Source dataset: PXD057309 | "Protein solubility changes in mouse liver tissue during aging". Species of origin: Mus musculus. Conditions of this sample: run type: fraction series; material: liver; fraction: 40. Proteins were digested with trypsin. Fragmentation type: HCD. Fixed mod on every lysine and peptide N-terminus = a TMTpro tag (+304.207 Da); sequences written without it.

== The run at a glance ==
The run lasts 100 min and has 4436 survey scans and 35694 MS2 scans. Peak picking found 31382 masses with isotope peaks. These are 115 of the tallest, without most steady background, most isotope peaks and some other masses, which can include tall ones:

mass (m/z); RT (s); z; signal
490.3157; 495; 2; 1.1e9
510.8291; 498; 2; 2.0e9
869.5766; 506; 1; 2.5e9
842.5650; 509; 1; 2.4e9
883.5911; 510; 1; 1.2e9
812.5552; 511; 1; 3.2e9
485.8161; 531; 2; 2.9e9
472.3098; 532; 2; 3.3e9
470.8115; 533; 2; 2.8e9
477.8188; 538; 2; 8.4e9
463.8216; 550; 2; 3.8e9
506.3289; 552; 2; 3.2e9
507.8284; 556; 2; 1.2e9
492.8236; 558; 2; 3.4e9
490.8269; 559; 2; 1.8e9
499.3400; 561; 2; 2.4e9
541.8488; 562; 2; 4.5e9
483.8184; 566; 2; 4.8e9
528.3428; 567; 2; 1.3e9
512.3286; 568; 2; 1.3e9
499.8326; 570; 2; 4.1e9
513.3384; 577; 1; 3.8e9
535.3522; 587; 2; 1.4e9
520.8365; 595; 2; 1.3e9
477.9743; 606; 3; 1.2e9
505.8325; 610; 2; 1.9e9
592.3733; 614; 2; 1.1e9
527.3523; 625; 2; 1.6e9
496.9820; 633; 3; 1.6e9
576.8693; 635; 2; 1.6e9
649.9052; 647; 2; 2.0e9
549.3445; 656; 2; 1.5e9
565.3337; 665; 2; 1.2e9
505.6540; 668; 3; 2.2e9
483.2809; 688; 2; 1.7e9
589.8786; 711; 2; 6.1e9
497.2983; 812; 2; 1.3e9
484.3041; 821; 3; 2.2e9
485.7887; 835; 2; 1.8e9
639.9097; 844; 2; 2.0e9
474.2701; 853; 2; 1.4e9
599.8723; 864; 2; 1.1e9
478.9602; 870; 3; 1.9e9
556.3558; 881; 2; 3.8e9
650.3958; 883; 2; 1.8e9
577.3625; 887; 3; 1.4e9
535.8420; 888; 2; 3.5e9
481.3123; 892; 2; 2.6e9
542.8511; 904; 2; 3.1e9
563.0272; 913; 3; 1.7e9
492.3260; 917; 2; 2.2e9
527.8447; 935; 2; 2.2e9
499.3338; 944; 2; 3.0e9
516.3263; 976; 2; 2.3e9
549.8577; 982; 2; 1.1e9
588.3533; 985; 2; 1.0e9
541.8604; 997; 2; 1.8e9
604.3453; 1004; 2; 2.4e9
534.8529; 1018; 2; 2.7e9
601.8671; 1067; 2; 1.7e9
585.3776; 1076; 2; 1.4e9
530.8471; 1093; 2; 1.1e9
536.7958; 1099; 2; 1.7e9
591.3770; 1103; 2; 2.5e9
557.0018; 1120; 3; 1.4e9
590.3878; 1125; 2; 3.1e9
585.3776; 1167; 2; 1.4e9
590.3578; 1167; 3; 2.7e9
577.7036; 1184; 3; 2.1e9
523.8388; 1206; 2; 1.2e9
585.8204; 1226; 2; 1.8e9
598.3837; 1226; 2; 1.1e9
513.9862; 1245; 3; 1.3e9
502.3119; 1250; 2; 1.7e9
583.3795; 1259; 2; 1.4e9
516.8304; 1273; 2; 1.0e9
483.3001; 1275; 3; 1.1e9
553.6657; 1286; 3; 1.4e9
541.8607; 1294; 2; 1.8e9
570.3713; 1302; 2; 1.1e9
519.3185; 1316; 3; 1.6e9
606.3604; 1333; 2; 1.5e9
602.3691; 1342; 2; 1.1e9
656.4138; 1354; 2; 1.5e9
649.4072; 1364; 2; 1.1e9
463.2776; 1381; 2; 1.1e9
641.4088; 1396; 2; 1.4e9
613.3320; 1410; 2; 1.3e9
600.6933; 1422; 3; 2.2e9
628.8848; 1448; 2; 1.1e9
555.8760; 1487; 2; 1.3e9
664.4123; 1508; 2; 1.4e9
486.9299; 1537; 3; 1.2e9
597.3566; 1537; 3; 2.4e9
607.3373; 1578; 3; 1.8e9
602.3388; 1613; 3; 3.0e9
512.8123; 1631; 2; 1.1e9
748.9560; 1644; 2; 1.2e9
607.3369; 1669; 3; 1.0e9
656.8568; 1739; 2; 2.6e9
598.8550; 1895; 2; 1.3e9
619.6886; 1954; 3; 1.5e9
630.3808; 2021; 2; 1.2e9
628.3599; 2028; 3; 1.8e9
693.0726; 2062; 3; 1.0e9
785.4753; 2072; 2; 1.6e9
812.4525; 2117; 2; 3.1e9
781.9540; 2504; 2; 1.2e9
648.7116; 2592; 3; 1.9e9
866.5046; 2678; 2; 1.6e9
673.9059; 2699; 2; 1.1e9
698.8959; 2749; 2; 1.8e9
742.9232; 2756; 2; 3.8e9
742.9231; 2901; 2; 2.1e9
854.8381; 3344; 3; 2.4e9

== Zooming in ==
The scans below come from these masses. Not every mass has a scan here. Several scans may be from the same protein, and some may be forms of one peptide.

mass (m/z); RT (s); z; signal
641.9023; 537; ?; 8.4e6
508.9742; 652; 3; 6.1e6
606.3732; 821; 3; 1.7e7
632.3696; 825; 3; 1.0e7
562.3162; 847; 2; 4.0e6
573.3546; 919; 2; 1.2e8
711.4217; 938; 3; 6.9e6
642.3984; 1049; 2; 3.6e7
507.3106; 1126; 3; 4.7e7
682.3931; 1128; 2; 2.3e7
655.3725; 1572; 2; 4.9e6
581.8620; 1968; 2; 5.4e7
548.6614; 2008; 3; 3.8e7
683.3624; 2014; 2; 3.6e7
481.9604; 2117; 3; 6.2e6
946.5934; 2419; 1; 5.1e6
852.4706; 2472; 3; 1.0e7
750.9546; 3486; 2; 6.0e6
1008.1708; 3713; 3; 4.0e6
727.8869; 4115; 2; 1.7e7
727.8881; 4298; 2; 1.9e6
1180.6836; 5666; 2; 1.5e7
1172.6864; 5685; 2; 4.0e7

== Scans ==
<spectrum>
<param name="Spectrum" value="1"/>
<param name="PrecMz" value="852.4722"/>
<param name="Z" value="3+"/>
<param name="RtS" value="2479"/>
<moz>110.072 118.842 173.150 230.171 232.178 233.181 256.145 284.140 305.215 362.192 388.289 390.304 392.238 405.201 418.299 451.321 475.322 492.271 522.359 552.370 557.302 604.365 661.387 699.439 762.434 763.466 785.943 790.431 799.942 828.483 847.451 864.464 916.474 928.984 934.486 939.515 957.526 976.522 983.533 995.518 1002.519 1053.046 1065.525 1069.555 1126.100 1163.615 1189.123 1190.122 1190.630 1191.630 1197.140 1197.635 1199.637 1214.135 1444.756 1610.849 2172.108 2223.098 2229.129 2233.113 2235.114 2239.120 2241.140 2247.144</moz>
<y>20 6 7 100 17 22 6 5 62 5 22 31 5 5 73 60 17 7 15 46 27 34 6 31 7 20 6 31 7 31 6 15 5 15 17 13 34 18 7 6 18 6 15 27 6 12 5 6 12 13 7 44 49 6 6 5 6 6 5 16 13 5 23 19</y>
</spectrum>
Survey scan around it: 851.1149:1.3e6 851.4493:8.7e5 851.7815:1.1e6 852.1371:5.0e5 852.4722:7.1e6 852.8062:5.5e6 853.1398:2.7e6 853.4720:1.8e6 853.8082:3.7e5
Top candidate: LGEGEGSMTKEEFTK (0.99)
From: Sorting nexin-6 (Snx6, Q6P8X1)
Peak labels:
| m/z | ion |
|---|---|
| 451.32 | y1+ |
| 552.37 | y2+ |
| 699.44 | y3+ |
| 828.48 | y4+ |
| 957.53 | y5+ |
| 976.52 | y12++ |
| 1069.56 | y14++ |
| 418.30 | b1+ |
| 475.32 | b2+ |
| 604.37 | b3+ |
| 661.39 | b4+ |
| 790.43 | b5+ |
| 847.45 | b6+ |
| 934.49 | b7+ |
| 1065.53 | b8+ |
| 799.94 | b10++ |
| 864.46 | b11++ |
| 928.98 | b12++ |
| 1002.52 | b13++ |
| 1053.05 | b14++ |
| 939.52 | y5-H2O+ |
| 916.47 | b7-H2O+ |
| 390.30 | a1+ |
| 762.43 | a5+ |
| 305.22 | cleaved tag |

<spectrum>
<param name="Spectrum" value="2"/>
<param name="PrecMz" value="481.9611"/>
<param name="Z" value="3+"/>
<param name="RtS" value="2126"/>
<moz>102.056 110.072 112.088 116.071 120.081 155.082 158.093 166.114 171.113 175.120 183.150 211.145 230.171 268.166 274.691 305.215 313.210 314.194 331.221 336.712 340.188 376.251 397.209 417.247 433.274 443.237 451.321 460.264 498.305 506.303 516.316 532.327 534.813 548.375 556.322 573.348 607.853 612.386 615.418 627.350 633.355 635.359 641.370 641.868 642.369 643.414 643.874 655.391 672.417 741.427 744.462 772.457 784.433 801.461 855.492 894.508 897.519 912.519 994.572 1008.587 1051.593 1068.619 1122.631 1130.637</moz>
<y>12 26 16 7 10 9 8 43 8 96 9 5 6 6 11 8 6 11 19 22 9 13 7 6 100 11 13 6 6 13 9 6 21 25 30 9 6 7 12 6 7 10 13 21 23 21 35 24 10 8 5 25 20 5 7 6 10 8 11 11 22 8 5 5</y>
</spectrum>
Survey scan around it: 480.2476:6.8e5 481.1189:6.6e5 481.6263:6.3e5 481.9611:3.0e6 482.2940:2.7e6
Top candidate: AGPLEVLERR (0.99)
From: Phostensin (Ppp1r18, Q8BQ30)
Peak labels:
| m/z | ion |
|---|---|
| 175.12 | y1+ |
| 331.22 | y2+ |
| 166.11 | y2++ |
| 460.26 | y3+ |
| 573.35 | y4+ |
| 672.42 | y5+ |
| 336.71 | y5++ |
| 801.46 | y6+ |
| 506.30 | y8++ |
| 1068.62 | y9+ |
| 534.81 | y9++ |
| 376.25 | b1+ |
| 433.27 | b2+ |
| 643.41 | b4+ |
| 772.46 | b5+ |
| 158.09 | y1-NH3+ |
| 313.21 | y2-H2O+ |
| 314.19 | y2-NH3+ |
| 443.24 | y3-NH3+ |
| 556.32 | y4-NH3+ |
| 655.39 | y5-NH3+ |
| 784.43 | y6-NH3+ |
| 897.52 | y7-NH3+ |
| 994.57 | y8-NH3+ |
| 1051.59 | y9-NH3+ |
| 615.42 | a4+ |
| 744.46 | a5+ |
| 155.08 | GP internal |
| 183.15 | PL-CO internal |
| 211.15 | PL internal |
| 268.17 | GPL internal |
| 340.19 | PLE internal |
| 397.21 | GPLE internal |
| 498.31 | VLER internal |
| 102.06 | immonium E |
| 112.09 | immonium R-NH3 |
| 305.22 | cleaved tag |

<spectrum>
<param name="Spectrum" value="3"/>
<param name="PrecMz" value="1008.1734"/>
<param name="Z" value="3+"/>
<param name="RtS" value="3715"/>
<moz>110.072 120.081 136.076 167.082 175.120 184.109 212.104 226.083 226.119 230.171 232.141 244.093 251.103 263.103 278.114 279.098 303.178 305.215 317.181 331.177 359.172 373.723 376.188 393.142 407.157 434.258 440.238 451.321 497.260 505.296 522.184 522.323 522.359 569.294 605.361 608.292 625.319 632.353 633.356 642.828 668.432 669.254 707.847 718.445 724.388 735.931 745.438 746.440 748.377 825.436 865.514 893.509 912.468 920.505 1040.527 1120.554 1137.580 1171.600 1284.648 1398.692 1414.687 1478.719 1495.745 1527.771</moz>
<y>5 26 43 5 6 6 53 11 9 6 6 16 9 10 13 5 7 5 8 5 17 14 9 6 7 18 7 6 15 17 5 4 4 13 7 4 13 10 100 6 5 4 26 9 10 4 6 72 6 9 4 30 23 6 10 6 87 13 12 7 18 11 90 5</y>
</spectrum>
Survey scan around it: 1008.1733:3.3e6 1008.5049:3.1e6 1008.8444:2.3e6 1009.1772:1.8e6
Top candidate: EAQIFDYNEIPNFPQSTVQGHAGR (0.99)
From: Purine nucleoside phosphorylase (Pnp, P23492)
Peak labels:
| m/z | ion |
|---|---|
| 175.12 | y1+ |
| 232.14 | y2+ |
| 303.18 | y3+ |
| 440.24 | y4+ |
| 497.26 | y5+ |
| 625.32 | y6+ |
| 724.39 | y7+ |
| 825.44 | y8+ |
| 912.47 | y9+ |
| 1040.53 | y10+ |
| 1137.58 | y11+ |
| 569.29 | y11++ |
| 1284.65 | y12+ |
| 642.83 | y12++ |
| 1398.69 | y13+ |
| 1495.75 | y14+ |
| 748.38 | y14++ |
| 434.26 | b1+ |
| 505.30 | b2+ |
| 633.36 | b3+ |
| 746.44 | b4+ |
| 893.51 | b5+ |
| 1171.60 | b7+ |
| 1414.69 | b9+ |
| 1527.77 | b10+ |
| 608.29 | y6-NH3+ |
| 1120.55 | y11-NH3+ |
| 1478.72 | y14-NH3+ |
| 605.36 | a3+ |
| 718.45 | a4+ |
| 865.51 | a5+ |
| 184.11 | PN-CO internal |
| 212.10 | PN internal |
| 226.08 | NE-H2O internal |
| 226.12 | PQ internal |
| 244.09 | NE internal |
| 251.10 | DY-CO internal |
| 263.10 | FD internal |
| 278.11 | YN internal |
| 279.10 | DY internal |
| 359.17 | PNF internal |
| 376.19 | IFD internal |
| 393.14 | DYN internal |
| 407.16 | YNE internal |
| 522.18 | DYNE internal |
| 110.07 | immonium H |
| 120.08 | immonium F |
| 136.08 | immonium Y |
| 305.22 | cleaved tag |

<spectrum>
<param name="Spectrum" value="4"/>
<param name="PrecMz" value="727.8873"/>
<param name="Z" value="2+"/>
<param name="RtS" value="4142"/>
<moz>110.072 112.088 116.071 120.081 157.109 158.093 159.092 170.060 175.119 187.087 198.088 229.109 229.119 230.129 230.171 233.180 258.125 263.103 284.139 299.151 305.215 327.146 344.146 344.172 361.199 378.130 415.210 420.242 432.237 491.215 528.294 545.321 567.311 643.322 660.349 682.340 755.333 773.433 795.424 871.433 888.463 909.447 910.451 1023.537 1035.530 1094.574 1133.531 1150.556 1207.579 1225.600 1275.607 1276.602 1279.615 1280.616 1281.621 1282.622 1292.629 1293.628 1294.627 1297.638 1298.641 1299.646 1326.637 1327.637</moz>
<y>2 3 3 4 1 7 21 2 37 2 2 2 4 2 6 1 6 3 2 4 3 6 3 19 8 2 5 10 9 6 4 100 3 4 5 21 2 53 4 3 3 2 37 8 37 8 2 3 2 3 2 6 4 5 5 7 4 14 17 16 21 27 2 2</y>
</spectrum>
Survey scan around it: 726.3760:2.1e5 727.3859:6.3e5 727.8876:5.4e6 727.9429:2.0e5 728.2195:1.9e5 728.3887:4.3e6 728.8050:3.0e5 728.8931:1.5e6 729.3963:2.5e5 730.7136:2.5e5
Top candidate: DFDLDLAWR (0.99)
From: Alpha-tocopherol transfer protein (Ttpa, Q8BWP5)
Peak labels:
| m/z | ion |
|---|---|
| 175.12 | y1+ |
| 361.20 | y2+ |
| 432.24 | y3+ |
| 545.32 | y4+ |
| 660.35 | y5+ |
| 773.43 | y6+ |
| 888.46 | y7+ |
| 1035.53 | y8+ |
| 420.24 | b1+ |
| 567.31 | b2+ |
| 682.34 | b3+ |
| 795.42 | b4+ |
| 910.45 | b5+ |
| 1023.54 | b6+ |
| 1094.57 | b7+ |
| 157.11 | y1-H2O+ |
| 158.09 | y1-NH3+ |
| 344.17 | y2-NH3+ |
| 415.21 | y3-NH3+ |
| 528.29 | y4-NH3+ |
| 643.32 | y5-NH3+ |
| 871.43 | y7-NH3+ |
| 229.12 | DL internal |
| 230.13 | AW-CO internal |
| 258.13 | AW internal |
| 263.10 | FD internal |
| 344.15 | DLD internal |
| 491.22 | FDLD internal |
| 112.09 | immonium R-NH3 |
| 120.08 | immonium F |
| 159.09 | immonium W |
| 305.22 | cleaved tag |

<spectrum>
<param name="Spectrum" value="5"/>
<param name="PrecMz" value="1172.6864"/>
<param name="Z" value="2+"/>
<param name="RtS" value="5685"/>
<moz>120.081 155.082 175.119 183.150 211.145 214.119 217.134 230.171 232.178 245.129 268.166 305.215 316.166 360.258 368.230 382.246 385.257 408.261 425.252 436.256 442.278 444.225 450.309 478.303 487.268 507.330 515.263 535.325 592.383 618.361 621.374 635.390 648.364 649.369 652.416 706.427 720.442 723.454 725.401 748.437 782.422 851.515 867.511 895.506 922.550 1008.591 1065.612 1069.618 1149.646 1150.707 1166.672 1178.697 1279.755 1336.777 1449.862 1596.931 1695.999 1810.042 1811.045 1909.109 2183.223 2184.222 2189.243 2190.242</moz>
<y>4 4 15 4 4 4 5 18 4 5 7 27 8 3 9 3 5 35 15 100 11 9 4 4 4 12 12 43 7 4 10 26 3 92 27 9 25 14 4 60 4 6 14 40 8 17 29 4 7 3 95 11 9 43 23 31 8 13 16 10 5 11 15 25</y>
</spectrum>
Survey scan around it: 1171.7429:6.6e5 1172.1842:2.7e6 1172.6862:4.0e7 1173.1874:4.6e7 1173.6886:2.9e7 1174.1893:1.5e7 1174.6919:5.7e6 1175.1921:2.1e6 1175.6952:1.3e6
Top candidate: MVNVFLGIPFAQAPLGPLR (0.99)
From: Carboxylesterase 3A (Ces3a, Q63880)
Peak labels:
| m/z | ion |
|---|---|
| 175.12 | y1+ |
| 385.26 | y3+ |
| 442.28 | y4+ |
| 652.42 | y6+ |
| 723.45 | y7+ |
| 851.52 | y8+ |
| 922.55 | y9+ |
| 1069.62 | y10+ |
| 1166.67 | y11+ |
| 1279.76 | y12+ |
| 1336.78 | y13+ |
| 1449.86 | y14+ |
| 1596.93 | y15+ |
| 1696.00 | y16+ |
| 1810.04 | y17+ |
| 1909.11 | y18+ |
| 436.26 | b1+ |
| 535.33 | b2+ |
| 649.37 | b3+ |
| 748.44 | b4+ |
| 895.51 | b5+ |
| 1008.59 | b6+ |
| 1065.61 | b7+ |
| 1178.70 | b8+ |
| 368.23 | y3-NH3+ |
| 425.25 | y4-NH3+ |
| 635.39 | y6-NH3+ |
| 706.43 | y7-NH3+ |
| 1149.65 | y11-NH3+ |
| 408.26 | a1+ |
| 507.33 | a2+ |
| 621.37 | a3+ |
| 720.44 | a4+ |
| 867.51 | a5+ |
| 1150.71 | a8+ |
| 155.08 | GP internal |
| 183.15 | IP-CO internal |
| 211.15 | IP internal |
| 214.12 | VN internal |
| 217.13 | PF-CO internal |
| 245.13 | PF internal |
| 268.17 | GIP internal |
| 316.17 | PFA internal |
| 444.23 | PFAQ internal |
| 478.30 | PLGPL internal |
| 515.26 | PFAQA internal |
| 120.08 | immonium F |
| 305.22 | cleaved tag |
| 1811.05 | y17+ M+1 |

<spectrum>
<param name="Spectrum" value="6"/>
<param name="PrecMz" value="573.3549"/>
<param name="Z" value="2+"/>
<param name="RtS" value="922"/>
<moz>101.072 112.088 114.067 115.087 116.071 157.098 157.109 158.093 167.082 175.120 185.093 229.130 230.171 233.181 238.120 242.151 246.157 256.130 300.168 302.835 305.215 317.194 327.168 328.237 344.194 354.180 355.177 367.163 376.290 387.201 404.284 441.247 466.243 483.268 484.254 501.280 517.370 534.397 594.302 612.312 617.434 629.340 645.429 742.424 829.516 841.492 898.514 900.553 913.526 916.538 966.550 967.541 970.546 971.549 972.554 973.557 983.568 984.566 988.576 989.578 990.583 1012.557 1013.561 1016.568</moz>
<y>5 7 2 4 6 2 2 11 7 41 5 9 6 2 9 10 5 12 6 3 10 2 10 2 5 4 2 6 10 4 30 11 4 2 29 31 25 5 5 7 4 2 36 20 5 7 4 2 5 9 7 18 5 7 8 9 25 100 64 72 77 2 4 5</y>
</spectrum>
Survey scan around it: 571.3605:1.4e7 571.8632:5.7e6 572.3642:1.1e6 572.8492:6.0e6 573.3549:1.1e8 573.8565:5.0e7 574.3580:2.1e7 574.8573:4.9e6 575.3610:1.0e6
Top candidate: VLQPSAAR (0.99)
From: Major vault protein (Mvp, Q9EQK5)
Peak labels:
| m/z | ion |
|---|---|
| 175.12 | y1+ |
| 246.16 | y2+ |
| 317.19 | y3+ |
| 501.28 | y5+ |
| 629.34 | y6+ |
| 742.42 | y7+ |
| 404.28 | b1+ |
| 517.37 | b2+ |
| 645.43 | b3+ |
| 829.52 | b5+ |
| 900.55 | b6+ |
| 157.11 | y1-H2O+ |
| 158.09 | y1-NH3+ |
| 229.13 | y2-NH3+ |
| 300.17 | y3-NH3+ |
| 387.20 | y4-NH3+ |
| 483.27 | y5-H2O+ |
| 484.25 | y5-NH3+ |
| 612.31 | y6-NH3+ |
| 376.29 | a1+ |
| 617.43 | a3+ |
| 238.12 | PSA-H2O internal |
| 256.13 | PSA internal |
| 327.17 | PSAA internal |
| 101.07 | immonium Q |
| 112.09 | immonium R-NH3 |
| 305.22 | cleaved tag |

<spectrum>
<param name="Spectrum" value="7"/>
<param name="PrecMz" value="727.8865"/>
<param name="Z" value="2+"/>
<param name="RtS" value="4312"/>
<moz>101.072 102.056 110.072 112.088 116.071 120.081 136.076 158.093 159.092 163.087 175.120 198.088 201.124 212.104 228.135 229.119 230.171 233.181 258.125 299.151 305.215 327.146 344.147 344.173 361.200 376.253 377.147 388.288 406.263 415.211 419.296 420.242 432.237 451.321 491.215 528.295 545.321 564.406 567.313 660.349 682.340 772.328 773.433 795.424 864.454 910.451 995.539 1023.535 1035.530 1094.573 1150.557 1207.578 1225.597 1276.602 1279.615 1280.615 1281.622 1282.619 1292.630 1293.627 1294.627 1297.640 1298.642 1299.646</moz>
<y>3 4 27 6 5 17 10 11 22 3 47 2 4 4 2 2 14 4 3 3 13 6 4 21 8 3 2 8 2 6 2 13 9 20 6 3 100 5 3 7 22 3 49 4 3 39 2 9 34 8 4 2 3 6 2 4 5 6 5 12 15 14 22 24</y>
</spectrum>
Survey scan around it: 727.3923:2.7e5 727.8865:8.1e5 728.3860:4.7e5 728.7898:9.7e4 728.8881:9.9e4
Same precursor as scan 4, but 3 min later. Recurring here: scan 4's b7+, y1+, y2+, y3+, y4+, y5+, y6+ and y8+.
Top candidate: DFDLDLAWR (0.99)
From: Alpha-tocopherol transfer protein (Ttpa, Q8BWP5)
Peak labels:
| m/z | ion |
|---|---|
| 175.12 | y1+ |
| 361.20 | y2+ |
| 432.24 | y3+ |
| 545.32 | y4+ |
| 660.35 | y5+ |
| 773.43 | y6+ |
| 1035.53 | y8+ |
| 420.24 | b1+ |
| 567.31 | b2+ |
| 682.34 | b3+ |
| 795.42 | b4+ |
| 910.45 | b5+ |
| 1023.54 | b6+ |
| 1094.57 | b7+ |
| 158.09 | y1-NH3+ |
| 344.17 | y2-NH3+ |
| 415.21 | y3-NH3+ |
| 528.30 | y4-NH3+ |
| 995.54 | a6+ |
| 201.12 | DL-CO internal |
| 229.12 | DL internal |
| 258.13 | AW internal |
| 344.15 | DLD internal |
| 491.22 | FDLD internal |
| 112.09 | immonium R-NH3 |
| 120.08 | immonium F |
| 159.09 | immonium W |
| 305.22 | cleaved tag |

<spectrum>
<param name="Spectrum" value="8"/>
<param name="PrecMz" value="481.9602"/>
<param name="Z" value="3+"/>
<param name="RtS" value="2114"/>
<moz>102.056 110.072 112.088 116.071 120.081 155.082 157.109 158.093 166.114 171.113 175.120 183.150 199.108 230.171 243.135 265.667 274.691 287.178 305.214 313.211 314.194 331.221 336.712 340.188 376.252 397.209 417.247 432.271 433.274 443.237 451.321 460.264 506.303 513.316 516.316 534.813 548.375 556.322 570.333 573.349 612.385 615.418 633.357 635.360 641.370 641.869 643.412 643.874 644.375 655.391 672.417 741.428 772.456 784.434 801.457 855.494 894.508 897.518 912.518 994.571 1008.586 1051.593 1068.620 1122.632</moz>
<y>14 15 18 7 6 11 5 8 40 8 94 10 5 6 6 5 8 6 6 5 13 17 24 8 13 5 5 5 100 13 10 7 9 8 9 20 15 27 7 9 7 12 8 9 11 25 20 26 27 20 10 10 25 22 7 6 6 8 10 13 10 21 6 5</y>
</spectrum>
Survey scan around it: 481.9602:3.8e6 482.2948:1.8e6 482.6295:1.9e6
Same precursor as scan 2 and at about the same time. The peaks in common include scan 2's y3+, y4+, y5+, y5++, y6+, y8++, y9+ and y9++.
Top candidate: AGPLEVLERR (0.99)
From: Phostensin (Ppp1r18, Q8BQ30)
Peak labels:
| m/z | ion |
|---|---|
| 175.12 | y1+ |
| 331.22 | y2+ |
| 166.11 | y2++ |
| 460.26 | y3+ |
| 573.35 | y4+ |
| 287.18 | y4++ |
| 672.42 | y5+ |
| 336.71 | y5++ |
| 801.46 | y6+ |
| 506.30 | y8++ |
| 1068.62 | y9+ |
| 534.81 | y9++ |
| 376.25 | b1+ |
| 433.27 | b2+ |
| 643.41 | b4+ |
| 772.46 | b5+ |
| 157.11 | y1-H2O+ |
| 158.09 | y1-NH3+ |
| 313.21 | y2-H2O+ |
| 314.19 | y2-NH3+ |
| 443.24 | y3-NH3+ |
| 556.32 | y4-NH3+ |
| 655.39 | y5-NH3+ |
| 784.43 | y6-NH3+ |
| 897.52 | y7-NH3+ |
| 994.57 | y8-NH3+ |
| 1051.59 | y9-NH3+ |
| 615.42 | a4+ |
| 155.08 | GP internal |
| 243.14 | LE internal |
| 340.19 | PLE internal |
| 397.21 | GPLE internal |
| 102.06 | immonium E |
| 112.09 | immonium R-NH3 |
| 305.21 | cleaved tag |

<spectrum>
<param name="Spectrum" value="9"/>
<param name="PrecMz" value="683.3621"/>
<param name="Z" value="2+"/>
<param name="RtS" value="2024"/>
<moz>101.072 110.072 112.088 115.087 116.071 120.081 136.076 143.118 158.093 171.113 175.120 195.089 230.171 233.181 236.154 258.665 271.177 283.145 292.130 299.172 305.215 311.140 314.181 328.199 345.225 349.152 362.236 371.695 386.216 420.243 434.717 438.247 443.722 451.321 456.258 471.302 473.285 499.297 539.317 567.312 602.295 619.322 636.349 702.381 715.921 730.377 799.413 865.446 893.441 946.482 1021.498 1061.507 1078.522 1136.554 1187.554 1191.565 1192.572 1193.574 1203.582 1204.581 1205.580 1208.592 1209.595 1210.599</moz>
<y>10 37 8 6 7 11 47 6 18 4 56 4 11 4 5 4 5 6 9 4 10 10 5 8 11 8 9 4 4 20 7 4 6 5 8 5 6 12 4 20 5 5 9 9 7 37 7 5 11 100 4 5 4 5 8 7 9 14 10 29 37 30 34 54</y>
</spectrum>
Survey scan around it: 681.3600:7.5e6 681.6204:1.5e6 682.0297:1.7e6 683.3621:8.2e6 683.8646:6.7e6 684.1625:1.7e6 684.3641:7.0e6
Top candidate: DFYYQGLR (0.99)
From: 3 beta-hydroxysteroid dehydrogenase type 7 (Hsd3b7, Q9EQC1)
Peak labels:
| m/z | ion |
|---|---|
| 175.12 | y1+ |
| 345.23 | y3+ |
| 473.29 | y4+ |
| 636.35 | y5+ |
| 799.41 | y6+ |
| 946.48 | y7+ |
| 420.24 | b1+ |
| 567.31 | b2+ |
| 730.38 | b3+ |
| 893.44 | b4+ |
| 1021.50 | b5+ |
| 1078.52 | b6+ |
| 158.09 | y1-NH3+ |
| 271.18 | y2-NH3+ |
| 328.20 | y3-NH3+ |
| 456.26 | y4-NH3+ |
| 619.32 | y5-NH3+ |
| 539.32 | a2+ |
| 702.38 | a3+ |
| 865.45 | a4+ |
| 143.12 | GL-CO internal |
| 171.11 | GL internal |
| 283.15 | FY-CO internal |
| 292.13 | YQ internal |
| 299.17 | QGL internal |
| 311.14 | FY internal |
| 349.15 | YQG internal |
| 101.07 | immonium Q |
| 112.09 | immonium R-NH3 |
| 120.08 | immonium F |
| 136.08 | immonium Y |
| 305.22 | cleaved tag |

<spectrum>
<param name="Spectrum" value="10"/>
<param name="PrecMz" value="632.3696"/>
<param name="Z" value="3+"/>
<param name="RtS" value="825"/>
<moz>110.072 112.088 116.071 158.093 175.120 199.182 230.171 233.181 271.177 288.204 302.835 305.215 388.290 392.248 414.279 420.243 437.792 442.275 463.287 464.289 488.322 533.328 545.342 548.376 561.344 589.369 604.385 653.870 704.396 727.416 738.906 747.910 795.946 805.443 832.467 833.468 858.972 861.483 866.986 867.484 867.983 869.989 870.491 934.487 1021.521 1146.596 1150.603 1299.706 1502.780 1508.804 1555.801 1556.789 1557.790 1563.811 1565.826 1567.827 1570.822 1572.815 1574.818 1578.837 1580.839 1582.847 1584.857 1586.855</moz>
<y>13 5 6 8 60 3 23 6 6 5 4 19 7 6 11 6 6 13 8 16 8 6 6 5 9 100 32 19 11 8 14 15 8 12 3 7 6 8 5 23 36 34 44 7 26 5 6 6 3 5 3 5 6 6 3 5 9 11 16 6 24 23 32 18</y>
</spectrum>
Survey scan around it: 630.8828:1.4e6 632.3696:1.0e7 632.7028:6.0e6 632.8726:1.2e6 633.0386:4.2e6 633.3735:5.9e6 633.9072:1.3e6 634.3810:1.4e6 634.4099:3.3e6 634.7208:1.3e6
Top candidate: HKSETDTSLIR (0.99)
From: T-complex protein 1 subunit zeta (Cct6a, P80317)
Peak labels:
| m/z | ion |
|---|---|
| 175.12 | y1+ |
| 288.20 | y2+ |
| 488.32 | y4+ |
| 589.37 | y5+ |
| 704.40 | y6+ |
| 805.44 | y7+ |
| 934.49 | y8+ |
| 1021.52 | y9+ |
| 727.42 | y10++ |
| 442.28 | b1+ |
| 437.79 | b2++ |
| 653.87 | b6++ |
| 747.91 | b8++ |
| 158.09 | y1-NH3+ |
| 271.18 | y2-NH3+ |
| 738.91 | b8-H2O++ |
| 414.28 | a1+ |
| 110.07 | immonium H |
| 112.09 | immonium R-NH3 |
| 305.22 | cleaved tag |

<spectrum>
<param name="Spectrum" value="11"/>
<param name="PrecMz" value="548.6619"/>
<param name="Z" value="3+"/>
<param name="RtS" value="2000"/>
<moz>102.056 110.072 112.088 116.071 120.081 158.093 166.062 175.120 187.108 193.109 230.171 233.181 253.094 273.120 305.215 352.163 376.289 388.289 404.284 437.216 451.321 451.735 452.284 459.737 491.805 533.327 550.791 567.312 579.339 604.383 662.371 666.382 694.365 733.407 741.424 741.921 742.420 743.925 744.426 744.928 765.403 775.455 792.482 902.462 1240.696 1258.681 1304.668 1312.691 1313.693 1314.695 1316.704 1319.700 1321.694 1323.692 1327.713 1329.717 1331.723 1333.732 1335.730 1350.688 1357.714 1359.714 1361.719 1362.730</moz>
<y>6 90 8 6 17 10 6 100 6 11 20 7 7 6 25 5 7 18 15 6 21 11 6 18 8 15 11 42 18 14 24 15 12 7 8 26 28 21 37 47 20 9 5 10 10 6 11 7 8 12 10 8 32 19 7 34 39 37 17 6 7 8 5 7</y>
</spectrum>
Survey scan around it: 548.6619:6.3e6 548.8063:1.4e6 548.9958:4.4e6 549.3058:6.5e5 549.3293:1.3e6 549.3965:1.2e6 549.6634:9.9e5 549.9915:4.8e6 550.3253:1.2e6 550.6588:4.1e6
Top candidate: VEELKFDR (0.99)
From: Protein HTATIP2 (Htatip2, Q9Z2G9)
Peak labels:
| m/z | ion |
|---|---|
| 175.12 | y1+ |
| 437.22 | y3+ |
| 491.81 | y5++ |
| 1240.70 | y7+ |
| 404.28 | b1+ |
| 533.33 | b2+ |
| 662.37 | b3+ |
| 775.46 | b4+ |
| 604.38 | b5++ |
| 158.09 | y1-NH3+ |
| 273.12 | y2-NH3+ |
| 376.29 | a1+ |
| 102.06 | immonium E |
| 112.09 | immonium R-NH3 |
| 120.08 | immonium F |
| 305.22 | cleaved tag |

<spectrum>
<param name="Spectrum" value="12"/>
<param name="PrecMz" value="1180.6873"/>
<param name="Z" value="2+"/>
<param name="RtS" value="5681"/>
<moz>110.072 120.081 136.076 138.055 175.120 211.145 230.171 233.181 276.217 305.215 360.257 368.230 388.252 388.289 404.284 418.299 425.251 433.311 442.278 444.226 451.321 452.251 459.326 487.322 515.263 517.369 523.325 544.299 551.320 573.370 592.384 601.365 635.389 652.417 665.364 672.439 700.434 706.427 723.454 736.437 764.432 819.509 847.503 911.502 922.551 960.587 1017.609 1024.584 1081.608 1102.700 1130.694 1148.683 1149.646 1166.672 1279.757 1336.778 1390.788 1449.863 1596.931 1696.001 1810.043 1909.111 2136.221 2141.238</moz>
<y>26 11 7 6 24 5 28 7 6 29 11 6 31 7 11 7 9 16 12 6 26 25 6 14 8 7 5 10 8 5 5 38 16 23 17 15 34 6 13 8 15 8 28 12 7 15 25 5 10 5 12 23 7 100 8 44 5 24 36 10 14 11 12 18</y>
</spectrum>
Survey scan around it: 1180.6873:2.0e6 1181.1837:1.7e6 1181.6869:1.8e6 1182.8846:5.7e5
Compared with scan 5, the neutral mass is about 16.00 Da heavier. Shared peaks include scan 5's y11+, y12+, y13+, y14+, y15+, y16+, y17+ and y18+. Moved by the same mass: that scan's b1+ to 452.25, b2+ to 551.32, b3+ to 665.36, b4+ to 764.43, b5+ to 911.50.
Top candidate: M(+15.99)VNVFLGIPFAQAPLGPLR (0.99)
From: Carboxylesterase 3A (Ces3a, Q63880)
Peak labels:
| m/z | ion |
|---|---|
| 175.12 | y1+ |
| 442.28 | y4+ |
| 652.42 | y6+ |
| 723.45 | y7+ |
| 922.55 | y9+ |
| 1166.67 | y11+ |
| 1279.76 | y12+ |
| 1336.78 | y13+ |
| 1449.86 | y14+ |
| 1596.93 | y15+ |
| 1696.00 | y16+ |
| 1810.04 | y17+ |
| 1909.11 | y18+ |
| 452.25 | b1+ |
| 551.32 | b2+ |
| 665.36 | b3+ |
| 764.43 | b4+ |
| 911.50 | b5+ |
| 1024.58 | b6+ |
| 1081.61 | b7+ |
| 368.23 | y3-NH3+ |
| 425.25 | y4-NH3+ |
| 635.39 | y6-NH3+ |
| 706.43 | y7-NH3+ |
| 1149.65 | y11-NH3+ |
| 487.32 | b2-CH4SO+ |
| 601.37 | b3-CH4SO+ |
| 700.43 | b4-CH4SO+ |
| 847.50 | b5-CH4SO+ |
| 960.59 | b6-CH4SO+ |
| 1017.61 | b7-CH4SO+ |
| 1130.69 | b8-CH4SO+ |
| 523.33 | a2+ |
| 736.44 | a4+ |
| 1148.68 | p-CH4SO++ |
| 211.15 | IP internal |
| 444.23 | PFAQ internal |
| 515.26 | PFAQA internal |
| 120.08 | immonium F |
| 305.22 | cleaved tag |

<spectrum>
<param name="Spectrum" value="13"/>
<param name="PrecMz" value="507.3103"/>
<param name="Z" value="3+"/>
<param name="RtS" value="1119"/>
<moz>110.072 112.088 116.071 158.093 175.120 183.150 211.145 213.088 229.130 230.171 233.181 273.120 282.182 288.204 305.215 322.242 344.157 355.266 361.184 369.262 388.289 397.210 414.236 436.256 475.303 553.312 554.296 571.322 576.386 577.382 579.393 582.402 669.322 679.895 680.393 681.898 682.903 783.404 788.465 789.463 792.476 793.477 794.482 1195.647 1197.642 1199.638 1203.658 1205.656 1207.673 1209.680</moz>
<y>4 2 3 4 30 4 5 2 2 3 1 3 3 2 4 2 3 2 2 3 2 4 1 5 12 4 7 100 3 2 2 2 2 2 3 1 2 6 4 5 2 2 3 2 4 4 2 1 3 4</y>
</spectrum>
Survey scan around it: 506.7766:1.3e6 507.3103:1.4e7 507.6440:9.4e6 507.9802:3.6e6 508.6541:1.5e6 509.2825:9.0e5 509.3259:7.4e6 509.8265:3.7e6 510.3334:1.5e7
Top candidate: KPDPLADR (0.90)
From: Solute carrier family 35 (UDP-N-acetylglucosamine (UDP-GlcNAc) transporter), member 3 (Slc35a3, E9Q3V2)
Peak labels:
| m/z | ion |
|---|---|
| 175.12 | y1+ |
| 361.18 | y3+ |
| 571.32 | y5+ |
| 783.40 | y7+ |
| 369.26 | b1++ |
| 475.30 | b3++ |
| 158.09 | y1-NH3+ |
| 273.12 | y2-NH3+ |
| 344.16 | y3-NH3+ |
| 553.31 | y5-H2O+ |
| 554.30 | y5-NH3+ |
| 669.32 | y6-NH3+ |
| 183.15 | PL-CO internal |
| 211.15 | PL internal |
| 213.09 | PD internal |
| 282.18 | PLA internal |
| 397.21 | DPLA internal |
| 112.09 | immonium R-NH3 |
| 305.22 | cleaved tag |

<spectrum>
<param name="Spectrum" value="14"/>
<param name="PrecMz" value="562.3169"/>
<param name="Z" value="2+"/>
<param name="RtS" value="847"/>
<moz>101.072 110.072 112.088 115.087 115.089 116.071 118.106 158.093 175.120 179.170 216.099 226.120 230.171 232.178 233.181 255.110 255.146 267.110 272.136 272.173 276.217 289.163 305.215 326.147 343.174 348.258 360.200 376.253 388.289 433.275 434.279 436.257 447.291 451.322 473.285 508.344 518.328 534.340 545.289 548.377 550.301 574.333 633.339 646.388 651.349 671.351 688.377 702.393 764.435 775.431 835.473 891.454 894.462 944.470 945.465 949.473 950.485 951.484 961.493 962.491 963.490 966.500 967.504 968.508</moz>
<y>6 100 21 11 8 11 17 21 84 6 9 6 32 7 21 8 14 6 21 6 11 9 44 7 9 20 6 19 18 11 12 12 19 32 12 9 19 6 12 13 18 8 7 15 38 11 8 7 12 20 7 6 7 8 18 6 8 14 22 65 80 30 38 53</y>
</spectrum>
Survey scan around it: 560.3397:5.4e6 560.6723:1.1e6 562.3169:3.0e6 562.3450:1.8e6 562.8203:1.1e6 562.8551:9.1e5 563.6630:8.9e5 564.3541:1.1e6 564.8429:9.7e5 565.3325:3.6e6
Top candidate: MNTLANR (0.99)
From: Golgi SNAP receptor complex member 1 (Gosr1, O88630)
Peak labels:
| m/z | ion |
|---|---|
| 175.12 | y1+ |
| 289.16 | y2+ |
| 360.20 | y3+ |
| 473.29 | y4+ |
| 574.33 | y5+ |
| 688.38 | y6+ |
| 436.26 | b1+ |
| 550.30 | b2+ |
| 651.35 | b3+ |
| 764.44 | b4+ |
| 835.47 | b5+ |
| 158.09 | y1-NH3+ |
| 272.14 | y2-NH3+ |
| 343.17 | y3-NH3+ |
| 671.35 | y6-NH3+ |
| 633.34 | b3-H2O+ |
| 112.09 | immonium R-NH3 |
| 305.22 | cleaved tag |

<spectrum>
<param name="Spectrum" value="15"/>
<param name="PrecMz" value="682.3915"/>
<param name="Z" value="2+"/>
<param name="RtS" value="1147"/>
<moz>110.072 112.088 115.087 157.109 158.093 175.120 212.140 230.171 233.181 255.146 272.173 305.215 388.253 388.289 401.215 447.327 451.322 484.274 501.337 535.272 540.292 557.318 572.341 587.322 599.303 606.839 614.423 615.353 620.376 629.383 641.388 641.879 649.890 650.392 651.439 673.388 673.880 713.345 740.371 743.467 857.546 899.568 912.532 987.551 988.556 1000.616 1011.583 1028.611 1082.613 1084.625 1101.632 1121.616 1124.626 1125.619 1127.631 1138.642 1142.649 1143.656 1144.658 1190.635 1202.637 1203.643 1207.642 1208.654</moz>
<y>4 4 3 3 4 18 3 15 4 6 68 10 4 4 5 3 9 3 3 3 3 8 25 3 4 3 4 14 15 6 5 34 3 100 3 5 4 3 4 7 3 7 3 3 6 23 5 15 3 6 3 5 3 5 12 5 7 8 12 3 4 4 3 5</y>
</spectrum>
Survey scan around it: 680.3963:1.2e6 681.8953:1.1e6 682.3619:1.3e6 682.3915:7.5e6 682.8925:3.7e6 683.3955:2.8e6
Top candidate: M(+15.99)LLEREPR (0.99)
From: 3 beta-hydroxysteroid dehydrogenase type 7 (Hsd3b7, Q9EQC1)
Peak labels:
| m/z | ion |
|---|---|
| 175.12 | y1+ |
| 272.17 | y2+ |
| 401.22 | y3+ |
| 557.32 | y4+ |
| 912.53 | y7+ |
| 157.11 | y1-H2O+ |
| 158.09 | y1-NH3+ |
| 255.15 | y2-NH3+ |
| 540.29 | y4-NH3+ |
| 501.34 | b2-CH4SO+ |
| 614.42 | b3-CH4SO+ |
| 743.47 | b4-CH4SO+ |
| 899.57 | b5-CH4SO+ |
| 1028.61 | b6-CH4SO+ |
| 650.39 | p-CH4SO++ |
| 673.39 | p-H2O++ |
| 673.88 | p-NH3++ |
| 112.09 | immonium R-NH3 |
| 305.22 | cleaved tag |

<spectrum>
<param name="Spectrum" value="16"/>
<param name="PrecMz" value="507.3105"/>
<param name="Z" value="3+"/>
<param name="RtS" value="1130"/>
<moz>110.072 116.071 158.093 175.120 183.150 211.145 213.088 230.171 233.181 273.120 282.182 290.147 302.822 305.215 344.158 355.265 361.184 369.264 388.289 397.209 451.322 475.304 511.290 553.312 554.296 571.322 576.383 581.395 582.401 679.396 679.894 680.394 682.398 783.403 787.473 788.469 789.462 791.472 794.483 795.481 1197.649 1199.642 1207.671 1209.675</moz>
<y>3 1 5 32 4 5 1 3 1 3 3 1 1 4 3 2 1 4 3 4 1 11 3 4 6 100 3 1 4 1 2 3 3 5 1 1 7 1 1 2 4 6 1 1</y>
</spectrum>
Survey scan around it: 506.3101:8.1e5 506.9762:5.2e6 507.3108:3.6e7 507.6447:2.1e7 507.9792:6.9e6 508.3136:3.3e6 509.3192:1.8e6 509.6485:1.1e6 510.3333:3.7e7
Same precursor as scan 13 and at about the same time. Recurring here: scan 13's b1++, b3++, y1+, y3+, y5+ and y7+.
Top candidate: KPDPLADR (0.98)
From: Solute carrier family 35 (UDP-N-acetylglucosamine (UDP-GlcNAc) transporter), member 3 (Slc35a3, E9Q3V2)
Peak labels:
| m/z | ion |
|---|---|
| 175.12 | y1+ |
| 290.15 | y2+ |
| 361.18 | y3+ |
| 571.32 | y5+ |
| 783.40 | y7+ |
| 369.26 | b1++ |
| 475.30 | b3++ |
| 158.09 | y1-NH3+ |
| 273.12 | y2-NH3+ |
| 344.16 | y3-NH3+ |
| 553.31 | y5-H2O+ |
| 554.30 | y5-NH3+ |
| 183.15 | PL-CO internal |
| 211.15 | PL internal |
| 213.09 | PD internal |
| 282.18 | PLA internal |
| 397.21 | DPLA internal |
| 305.22 | cleaved tag |

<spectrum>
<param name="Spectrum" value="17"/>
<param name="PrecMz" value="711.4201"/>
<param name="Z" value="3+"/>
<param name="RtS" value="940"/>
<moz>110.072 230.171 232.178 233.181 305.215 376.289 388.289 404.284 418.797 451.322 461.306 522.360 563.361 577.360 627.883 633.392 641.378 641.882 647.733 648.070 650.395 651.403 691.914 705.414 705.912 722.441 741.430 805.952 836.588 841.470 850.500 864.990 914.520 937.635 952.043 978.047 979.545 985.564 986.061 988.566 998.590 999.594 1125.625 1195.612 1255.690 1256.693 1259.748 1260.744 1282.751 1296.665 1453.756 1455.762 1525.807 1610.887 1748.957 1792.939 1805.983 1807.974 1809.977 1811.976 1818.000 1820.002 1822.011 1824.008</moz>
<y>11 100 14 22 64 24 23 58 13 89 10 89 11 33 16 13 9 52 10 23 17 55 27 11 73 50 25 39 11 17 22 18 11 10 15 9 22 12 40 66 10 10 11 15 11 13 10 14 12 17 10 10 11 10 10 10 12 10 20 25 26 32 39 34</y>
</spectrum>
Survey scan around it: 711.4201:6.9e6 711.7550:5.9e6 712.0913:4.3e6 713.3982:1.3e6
Top candidate: VKTSEEQAEAK (0.99)
From: Geranylgeranyl transferase type-2 subunit alpha (Rabggta, Q9JHK4)
Peak labels:
| m/z | ion |
|---|---|
| 451.32 | y1+ |
| 522.36 | y2+ |
| 651.40 | y3+ |
| 722.44 | y4+ |
| 850.50 | y5+ |
| 979.55 | y6+ |
| 1195.61 | y8+ |
| 1296.67 | y9+ |
| 864.99 | y10++ |
| 404.28 | b1+ |
| 836.59 | b2+ |
| 418.80 | b2++ |
| 937.64 | b3+ |
| 577.36 | b5++ |
| 1282.75 | b6+ |
| 641.88 | b6++ |
| 705.91 | b7++ |
| 741.43 | b8++ |
| 1610.89 | b9+ |
| 805.95 | b9++ |
| 841.47 | b10++ |
| 633.39 | y3-H2O+ |
| 376.29 | a1+ |
| 705.41 | p-H2O+++ |
| 305.22 | cleaved tag |

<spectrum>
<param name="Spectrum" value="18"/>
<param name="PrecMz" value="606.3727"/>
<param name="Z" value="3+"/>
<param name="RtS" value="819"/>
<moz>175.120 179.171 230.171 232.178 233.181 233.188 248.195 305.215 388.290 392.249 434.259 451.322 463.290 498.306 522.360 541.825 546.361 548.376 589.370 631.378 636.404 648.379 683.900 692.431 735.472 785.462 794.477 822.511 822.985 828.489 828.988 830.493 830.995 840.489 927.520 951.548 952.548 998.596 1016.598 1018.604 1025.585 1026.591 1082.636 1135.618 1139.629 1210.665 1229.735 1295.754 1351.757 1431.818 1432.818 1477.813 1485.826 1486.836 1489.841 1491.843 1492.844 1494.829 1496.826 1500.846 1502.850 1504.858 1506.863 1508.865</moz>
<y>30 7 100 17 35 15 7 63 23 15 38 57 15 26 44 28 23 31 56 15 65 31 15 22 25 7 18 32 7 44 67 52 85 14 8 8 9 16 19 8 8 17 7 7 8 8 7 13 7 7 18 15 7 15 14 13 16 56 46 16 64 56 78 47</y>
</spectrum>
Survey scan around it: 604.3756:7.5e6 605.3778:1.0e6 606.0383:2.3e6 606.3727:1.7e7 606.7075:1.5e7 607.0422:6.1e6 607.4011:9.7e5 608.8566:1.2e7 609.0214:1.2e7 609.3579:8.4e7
Top candidate: EKESVNAK (0.99)
From: Ubiquitin carboxyl-terminal hydrolase 14 (Usp14, Q9JMA1)
Peak labels:
| m/z | ion |
|---|---|
| 451.32 | y1+ |
| 522.36 | y2+ |
| 636.40 | y3+ |
| 735.47 | y4+ |
| 822.51 | y5+ |
| 951.55 | y6+ |
| 692.43 | y7++ |
| 434.26 | b1+ |
| 498.31 | b3++ |
| 1082.64 | b4+ |
| 541.83 | b4++ |
| 1295.75 | b6+ |
| 648.38 | b6++ |
| 683.90 | b7++ |
| 305.22 | cleaved tag |
| 952.55 | y6+ M+1 |

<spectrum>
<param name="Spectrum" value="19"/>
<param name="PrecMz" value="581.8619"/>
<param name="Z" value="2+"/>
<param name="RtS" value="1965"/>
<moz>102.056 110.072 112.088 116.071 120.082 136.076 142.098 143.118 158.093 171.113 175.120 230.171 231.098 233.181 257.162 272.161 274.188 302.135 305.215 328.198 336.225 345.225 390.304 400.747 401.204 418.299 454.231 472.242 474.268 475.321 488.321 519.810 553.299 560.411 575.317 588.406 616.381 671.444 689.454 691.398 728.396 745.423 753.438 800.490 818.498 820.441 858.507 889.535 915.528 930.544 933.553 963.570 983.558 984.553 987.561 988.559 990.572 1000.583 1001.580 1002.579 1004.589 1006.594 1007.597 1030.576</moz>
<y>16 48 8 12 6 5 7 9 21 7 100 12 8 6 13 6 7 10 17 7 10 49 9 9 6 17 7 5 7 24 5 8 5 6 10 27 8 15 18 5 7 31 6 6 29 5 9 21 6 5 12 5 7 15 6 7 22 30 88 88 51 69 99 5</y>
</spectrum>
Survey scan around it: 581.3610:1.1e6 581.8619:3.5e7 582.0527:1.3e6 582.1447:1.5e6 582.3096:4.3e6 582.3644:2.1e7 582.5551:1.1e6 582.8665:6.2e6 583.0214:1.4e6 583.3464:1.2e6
Top candidate: LGLTEAVR (0.99)
From: Solute carrier family 35 (UDP-N-acetylglucosamine (UDP-GlcNAc) transporter), member 3 (Slc35a3, E9Q3V2)
Peak labels:
| m/z | ion |
|---|---|
| 175.12 | y1+ |
| 274.19 | y2+ |
| 345.23 | y3+ |
| 474.27 | y4+ |
| 575.32 | y5+ |
| 745.42 | y7+ |
| 418.30 | b1+ |
| 475.32 | b2+ |
| 588.41 | b3+ |
| 689.45 | b4+ |
| 818.50 | b5+ |
| 889.54 | b6+ |
| 158.09 | y1-NH3+ |
| 257.16 | y2-NH3+ |
| 328.20 | y3-NH3+ |
| 728.40 | y7-NH3+ |
| 671.44 | b4-H2O+ |
| 800.49 | b5-H2O+ |
| 390.30 | a1+ |
| 560.41 | a3+ |
| 272.16 | GLT internal |
| 302.14 | TEA internal |
| 401.20 | GLTE internal |
| 102.06 | immonium E |
| 112.09 | immonium R-NH3 |
| 305.22 | cleaved tag |

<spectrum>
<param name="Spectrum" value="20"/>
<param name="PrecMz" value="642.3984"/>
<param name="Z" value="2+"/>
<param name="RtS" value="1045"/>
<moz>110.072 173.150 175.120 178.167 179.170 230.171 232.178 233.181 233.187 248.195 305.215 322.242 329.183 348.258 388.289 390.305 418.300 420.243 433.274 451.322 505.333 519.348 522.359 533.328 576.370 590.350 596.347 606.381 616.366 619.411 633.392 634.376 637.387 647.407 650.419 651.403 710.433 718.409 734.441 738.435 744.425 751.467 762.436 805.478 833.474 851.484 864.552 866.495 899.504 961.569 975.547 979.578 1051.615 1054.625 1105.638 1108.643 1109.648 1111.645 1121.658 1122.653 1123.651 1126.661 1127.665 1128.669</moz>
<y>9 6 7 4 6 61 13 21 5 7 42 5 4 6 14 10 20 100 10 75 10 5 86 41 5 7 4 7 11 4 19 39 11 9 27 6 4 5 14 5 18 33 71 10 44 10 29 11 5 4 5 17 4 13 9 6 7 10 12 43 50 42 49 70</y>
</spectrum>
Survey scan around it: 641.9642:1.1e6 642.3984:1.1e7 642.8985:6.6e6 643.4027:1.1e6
Top candidate: LTGADAK (0.55); or LTGAADK (0.20)
The peaks leave doubt about the order of one residue pair.
Peak labels (first sequence):
| m/z | ion |
|---|---|
| 451.32 | y1+ |
| 522.36 | y2+ |
| 637.39 | y3+ |
| 866.50 | y6+ |
| 418.30 | b1+ |
| 519.35 | b2+ |
| 576.37 | b3+ |
| 647.41 | b4+ |
| 762.44 | b5+ |
| 833.47 | b6+ |
| 505.33 | y2-NH3+ |
| 744.43 | b5-H2O+ |
| 390.31 | a1+ |
| 619.41 | a4+ |
| 734.44 | a5+ |
| 805.48 | a6+ |
| 633.39 | p-H2O++ |
| 305.22 | cleaved tag |

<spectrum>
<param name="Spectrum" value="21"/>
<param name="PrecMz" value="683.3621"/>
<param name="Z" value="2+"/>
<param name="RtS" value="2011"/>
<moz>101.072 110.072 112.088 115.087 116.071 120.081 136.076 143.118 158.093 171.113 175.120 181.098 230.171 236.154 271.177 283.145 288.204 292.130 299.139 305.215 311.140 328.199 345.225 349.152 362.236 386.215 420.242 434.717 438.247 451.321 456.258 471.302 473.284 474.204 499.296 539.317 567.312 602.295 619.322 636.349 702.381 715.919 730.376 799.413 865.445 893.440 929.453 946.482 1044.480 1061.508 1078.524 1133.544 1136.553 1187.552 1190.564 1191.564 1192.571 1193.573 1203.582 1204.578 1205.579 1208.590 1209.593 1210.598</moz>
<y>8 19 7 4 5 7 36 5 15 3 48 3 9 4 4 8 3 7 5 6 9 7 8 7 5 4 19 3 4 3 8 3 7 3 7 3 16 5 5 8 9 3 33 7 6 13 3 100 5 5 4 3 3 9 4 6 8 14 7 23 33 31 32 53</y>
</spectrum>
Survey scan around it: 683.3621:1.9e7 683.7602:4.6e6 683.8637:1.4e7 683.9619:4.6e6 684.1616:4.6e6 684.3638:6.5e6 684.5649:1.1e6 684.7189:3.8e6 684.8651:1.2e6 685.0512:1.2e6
The same precursor as scan 9 and at about the same time. Shared peaks include that scan's b4+, b6+, y1+, y3+, y4+, y5+, y6+ and y7+.
Top candidate: DFYYQGLR (0.99)
From: 3 beta-hydroxysteroid dehydrogenase type 7 (Hsd3b7, Q9EQC1)
Peak labels:
| m/z | ion |
|---|---|
| 175.12 | y1+ |
| 288.20 | y2+ |
| 345.23 | y3+ |
| 473.28 | y4+ |
| 636.35 | y5+ |
| 799.41 | y6+ |
| 946.48 | y7+ |
| 420.24 | b1+ |
| 567.31 | b2+ |
| 730.38 | b3+ |
| 893.44 | b4+ |
| 1078.52 | b6+ |
| 158.09 | y1-NH3+ |
| 271.18 | y2-NH3+ |
| 328.20 | y3-NH3+ |
| 456.26 | y4-NH3+ |
| 619.32 | y5-NH3+ |
| 929.45 | y7-NH3+ |
| 539.32 | a2+ |
| 702.38 | a3+ |
| 865.45 | a4+ |
| 143.12 | GL-CO internal |
| 171.11 | GL internal |
| 283.15 | FY-CO internal |
| 292.13 | YQ internal |
| 311.14 | FY internal |
| 349.15 | YQG internal |
| 474.20 | FYY internal |
| 101.07 | immonium Q |
| 112.09 | immonium R-NH3 |
| 120.08 | immonium F |
| 136.08 | immonium Y |
| 305.22 | cleaved tag |

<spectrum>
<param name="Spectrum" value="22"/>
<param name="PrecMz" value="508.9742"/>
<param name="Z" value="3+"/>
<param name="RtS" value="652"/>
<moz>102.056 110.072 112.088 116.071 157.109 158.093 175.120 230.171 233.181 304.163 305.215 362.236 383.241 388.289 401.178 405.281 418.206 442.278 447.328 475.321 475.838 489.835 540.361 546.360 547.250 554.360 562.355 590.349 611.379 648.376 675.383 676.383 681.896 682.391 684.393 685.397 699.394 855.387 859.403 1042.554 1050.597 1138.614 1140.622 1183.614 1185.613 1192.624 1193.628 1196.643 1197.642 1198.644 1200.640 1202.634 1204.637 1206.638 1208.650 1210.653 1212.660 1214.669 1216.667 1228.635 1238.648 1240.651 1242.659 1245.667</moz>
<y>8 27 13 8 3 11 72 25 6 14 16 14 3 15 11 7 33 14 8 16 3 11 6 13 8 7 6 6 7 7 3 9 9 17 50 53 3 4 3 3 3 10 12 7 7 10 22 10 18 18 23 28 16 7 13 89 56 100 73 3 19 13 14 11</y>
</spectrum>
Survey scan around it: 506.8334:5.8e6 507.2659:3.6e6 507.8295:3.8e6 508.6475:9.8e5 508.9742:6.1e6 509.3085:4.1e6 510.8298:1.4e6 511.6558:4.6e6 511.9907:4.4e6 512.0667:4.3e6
Top candidate: GLAKENER (0.99)
From: Protein phosphatase 1 regulatory subunit 12A (Ppp1r12a, Q9DBR7)
Peak labels:
| m/z | ion |
|---|---|
| 175.12 | y1+ |
| 304.16 | y2+ |
| 418.21 | y3+ |
| 547.25 | y4+ |
| 1050.60 | y6+ |
| 362.24 | b1+ |
| 475.32 | b2+ |
| 546.36 | b3+ |
| 489.84 | b4++ |
| 554.36 | b5++ |
| 611.38 | b6++ |
| 157.11 | y1-H2O+ |
| 158.09 | y1-NH3+ |
| 401.18 | y3-NH3+ |
| 447.33 | a2+ |
| 102.06 | immonium E |
| 112.09 | immonium R-NH3 |
| 305.22 | cleaved tag |

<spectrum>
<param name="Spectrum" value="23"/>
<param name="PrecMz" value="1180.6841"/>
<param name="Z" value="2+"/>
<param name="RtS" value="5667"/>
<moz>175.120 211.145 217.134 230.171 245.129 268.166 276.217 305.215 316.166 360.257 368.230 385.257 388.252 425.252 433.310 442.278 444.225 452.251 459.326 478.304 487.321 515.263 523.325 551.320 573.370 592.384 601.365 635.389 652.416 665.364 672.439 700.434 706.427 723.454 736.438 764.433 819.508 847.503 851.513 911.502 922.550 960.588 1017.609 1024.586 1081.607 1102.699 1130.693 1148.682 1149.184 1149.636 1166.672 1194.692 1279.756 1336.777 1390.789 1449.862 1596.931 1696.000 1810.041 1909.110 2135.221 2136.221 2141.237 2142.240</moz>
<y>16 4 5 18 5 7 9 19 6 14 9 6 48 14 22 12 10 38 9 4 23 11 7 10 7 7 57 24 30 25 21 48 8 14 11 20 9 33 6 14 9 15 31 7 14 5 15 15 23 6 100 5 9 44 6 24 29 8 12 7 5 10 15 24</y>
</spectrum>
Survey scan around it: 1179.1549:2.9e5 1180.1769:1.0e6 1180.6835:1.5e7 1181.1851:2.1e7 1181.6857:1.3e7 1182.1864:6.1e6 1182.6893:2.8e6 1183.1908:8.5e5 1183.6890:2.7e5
Same precursor as scan 12 and at about the same time. The peaks in common include scan 12's y11+, y12+, y13+, y14+, y15+, y16+, y17+ and y18+.
Top candidate: M(+15.99)VNVFLGIPFAQAPLGPLR (0.99)
From: Carboxylesterase 3A (Ces3a, Q63880)
Peak labels:
| m/z | ion |
|---|---|
| 175.12 | y1+ |
| 385.26 | y3+ |
| 442.28 | y4+ |
| 652.42 | y6+ |
| 723.45 | y7+ |
| 851.51 | y8+ |
| 922.55 | y9+ |
| 1166.67 | y11+ |
| 1279.76 | y12+ |
| 1336.78 | y13+ |
| 1449.86 | y14+ |
| 1596.93 | y15+ |
| 1696.00 | y16+ |
| 1810.04 | y17+ |
| 1909.11 | y18+ |
| 452.25 | b1+ |
| 551.32 | b2+ |
| 665.36 | b3+ |
| 764.43 | b4+ |
| 911.50 | b5+ |
| 1024.59 | b6+ |
| 1081.61 | b7+ |
| 1194.69 | b8+ |
| 368.23 | y3-NH3+ |
| 425.25 | y4-NH3+ |
| 635.39 | y6-NH3+ |
| 706.43 | y7-NH3+ |
| 1149.64 | y11-NH3+ |
| 487.32 | b2-CH4SO+ |
| 601.37 | b3-CH4SO+ |
| 700.43 | b4-CH4SO+ |
| 847.50 | b5-CH4SO+ |
| 960.59 | b6-CH4SO+ |
| 1017.61 | b7-CH4SO+ |
| 1130.69 | b8-CH4SO+ |
| 523.33 | a2+ |
| 736.44 | a4+ |
| 1148.68 | p-CH4SO++ |
| 211.15 | IP internal |
| 217.13 | PF-CO internal |
| 245.13 | PF internal |
| 268.17 | GIP internal |
| 316.17 | PFA internal |
| 444.23 | PFAQ internal |
| 478.30 | PLGPL internal |
| 515.26 | PFAQA internal |
| 305.22 | cleaved tag |
| 1149.18 | p-CH4SO++ M+1 |

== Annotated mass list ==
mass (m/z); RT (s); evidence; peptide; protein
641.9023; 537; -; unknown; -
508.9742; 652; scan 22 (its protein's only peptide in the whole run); GLAKENER; Ppp1r12a (rests on one peptide)
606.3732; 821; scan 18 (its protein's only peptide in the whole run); EKESVNAK; Usp14 (rests on one peptide)
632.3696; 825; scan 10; HKSETDTSLIR; Cct6a
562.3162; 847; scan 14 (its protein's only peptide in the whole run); MNTLANR; Gosr1 (rests on one peptide)
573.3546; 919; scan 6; VLQPSAAR; Mvp
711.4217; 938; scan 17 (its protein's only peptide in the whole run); VKTSEEQAEAK; Rabggta (rests on one peptide)
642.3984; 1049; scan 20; LTGADAK (uncertain); -
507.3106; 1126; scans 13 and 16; KPDPLADR; Slc35a3
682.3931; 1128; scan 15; M(+15.99)LLEREPR; Hsd3b7
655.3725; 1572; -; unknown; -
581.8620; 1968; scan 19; LGLTEAVR; Slc35a3
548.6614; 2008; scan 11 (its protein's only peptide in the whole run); VEELKFDR; Htatip2 (rests on one peptide)
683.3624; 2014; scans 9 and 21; DFYYQGLR; Hsd3b7
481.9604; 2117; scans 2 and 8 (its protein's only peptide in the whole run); AGPLEVLERR; Ppp1r18 (rests on one peptide)
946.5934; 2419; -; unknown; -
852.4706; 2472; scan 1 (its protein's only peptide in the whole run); LGEGEGSMTKEEFTK; Snx6 (rests on one peptide)
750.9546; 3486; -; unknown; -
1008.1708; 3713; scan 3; EAQIFDYNEIPNFPQSTVQGHAGR; Pnp
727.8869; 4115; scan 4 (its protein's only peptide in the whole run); DFDLDLAWR; Ttpa (rests on one peptide)
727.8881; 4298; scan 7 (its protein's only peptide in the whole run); DFDLDLAWR; Ttpa (rests on one peptide)
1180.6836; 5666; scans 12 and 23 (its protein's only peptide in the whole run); M(+15.99)VNVFLGIPFAQAPLGPLR; Ces3a (rests on one peptide)
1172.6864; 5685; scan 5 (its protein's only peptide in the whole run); MVNVFLGIPFAQAPLGPLR; Ces3a (rests on one peptide)

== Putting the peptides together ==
- Scans 9, 15 and 21: 2 peptides of 3 beta-hydroxysteroid dehydrogenase type 7 (Hsd3b7, Q9EQC1). These scans cover residues 28-35 and 204-211 of its 369 residues.
- Scans 13, 16 and 19: 2 peptides of Solute carrier family 35 (UDP-N-acetylglucosamine (UDP-GlcNAc) transporter), member 3 (Slc35a3, E9Q3V2). These scans cover residues 67-74 and 82-89 of its 202 residues.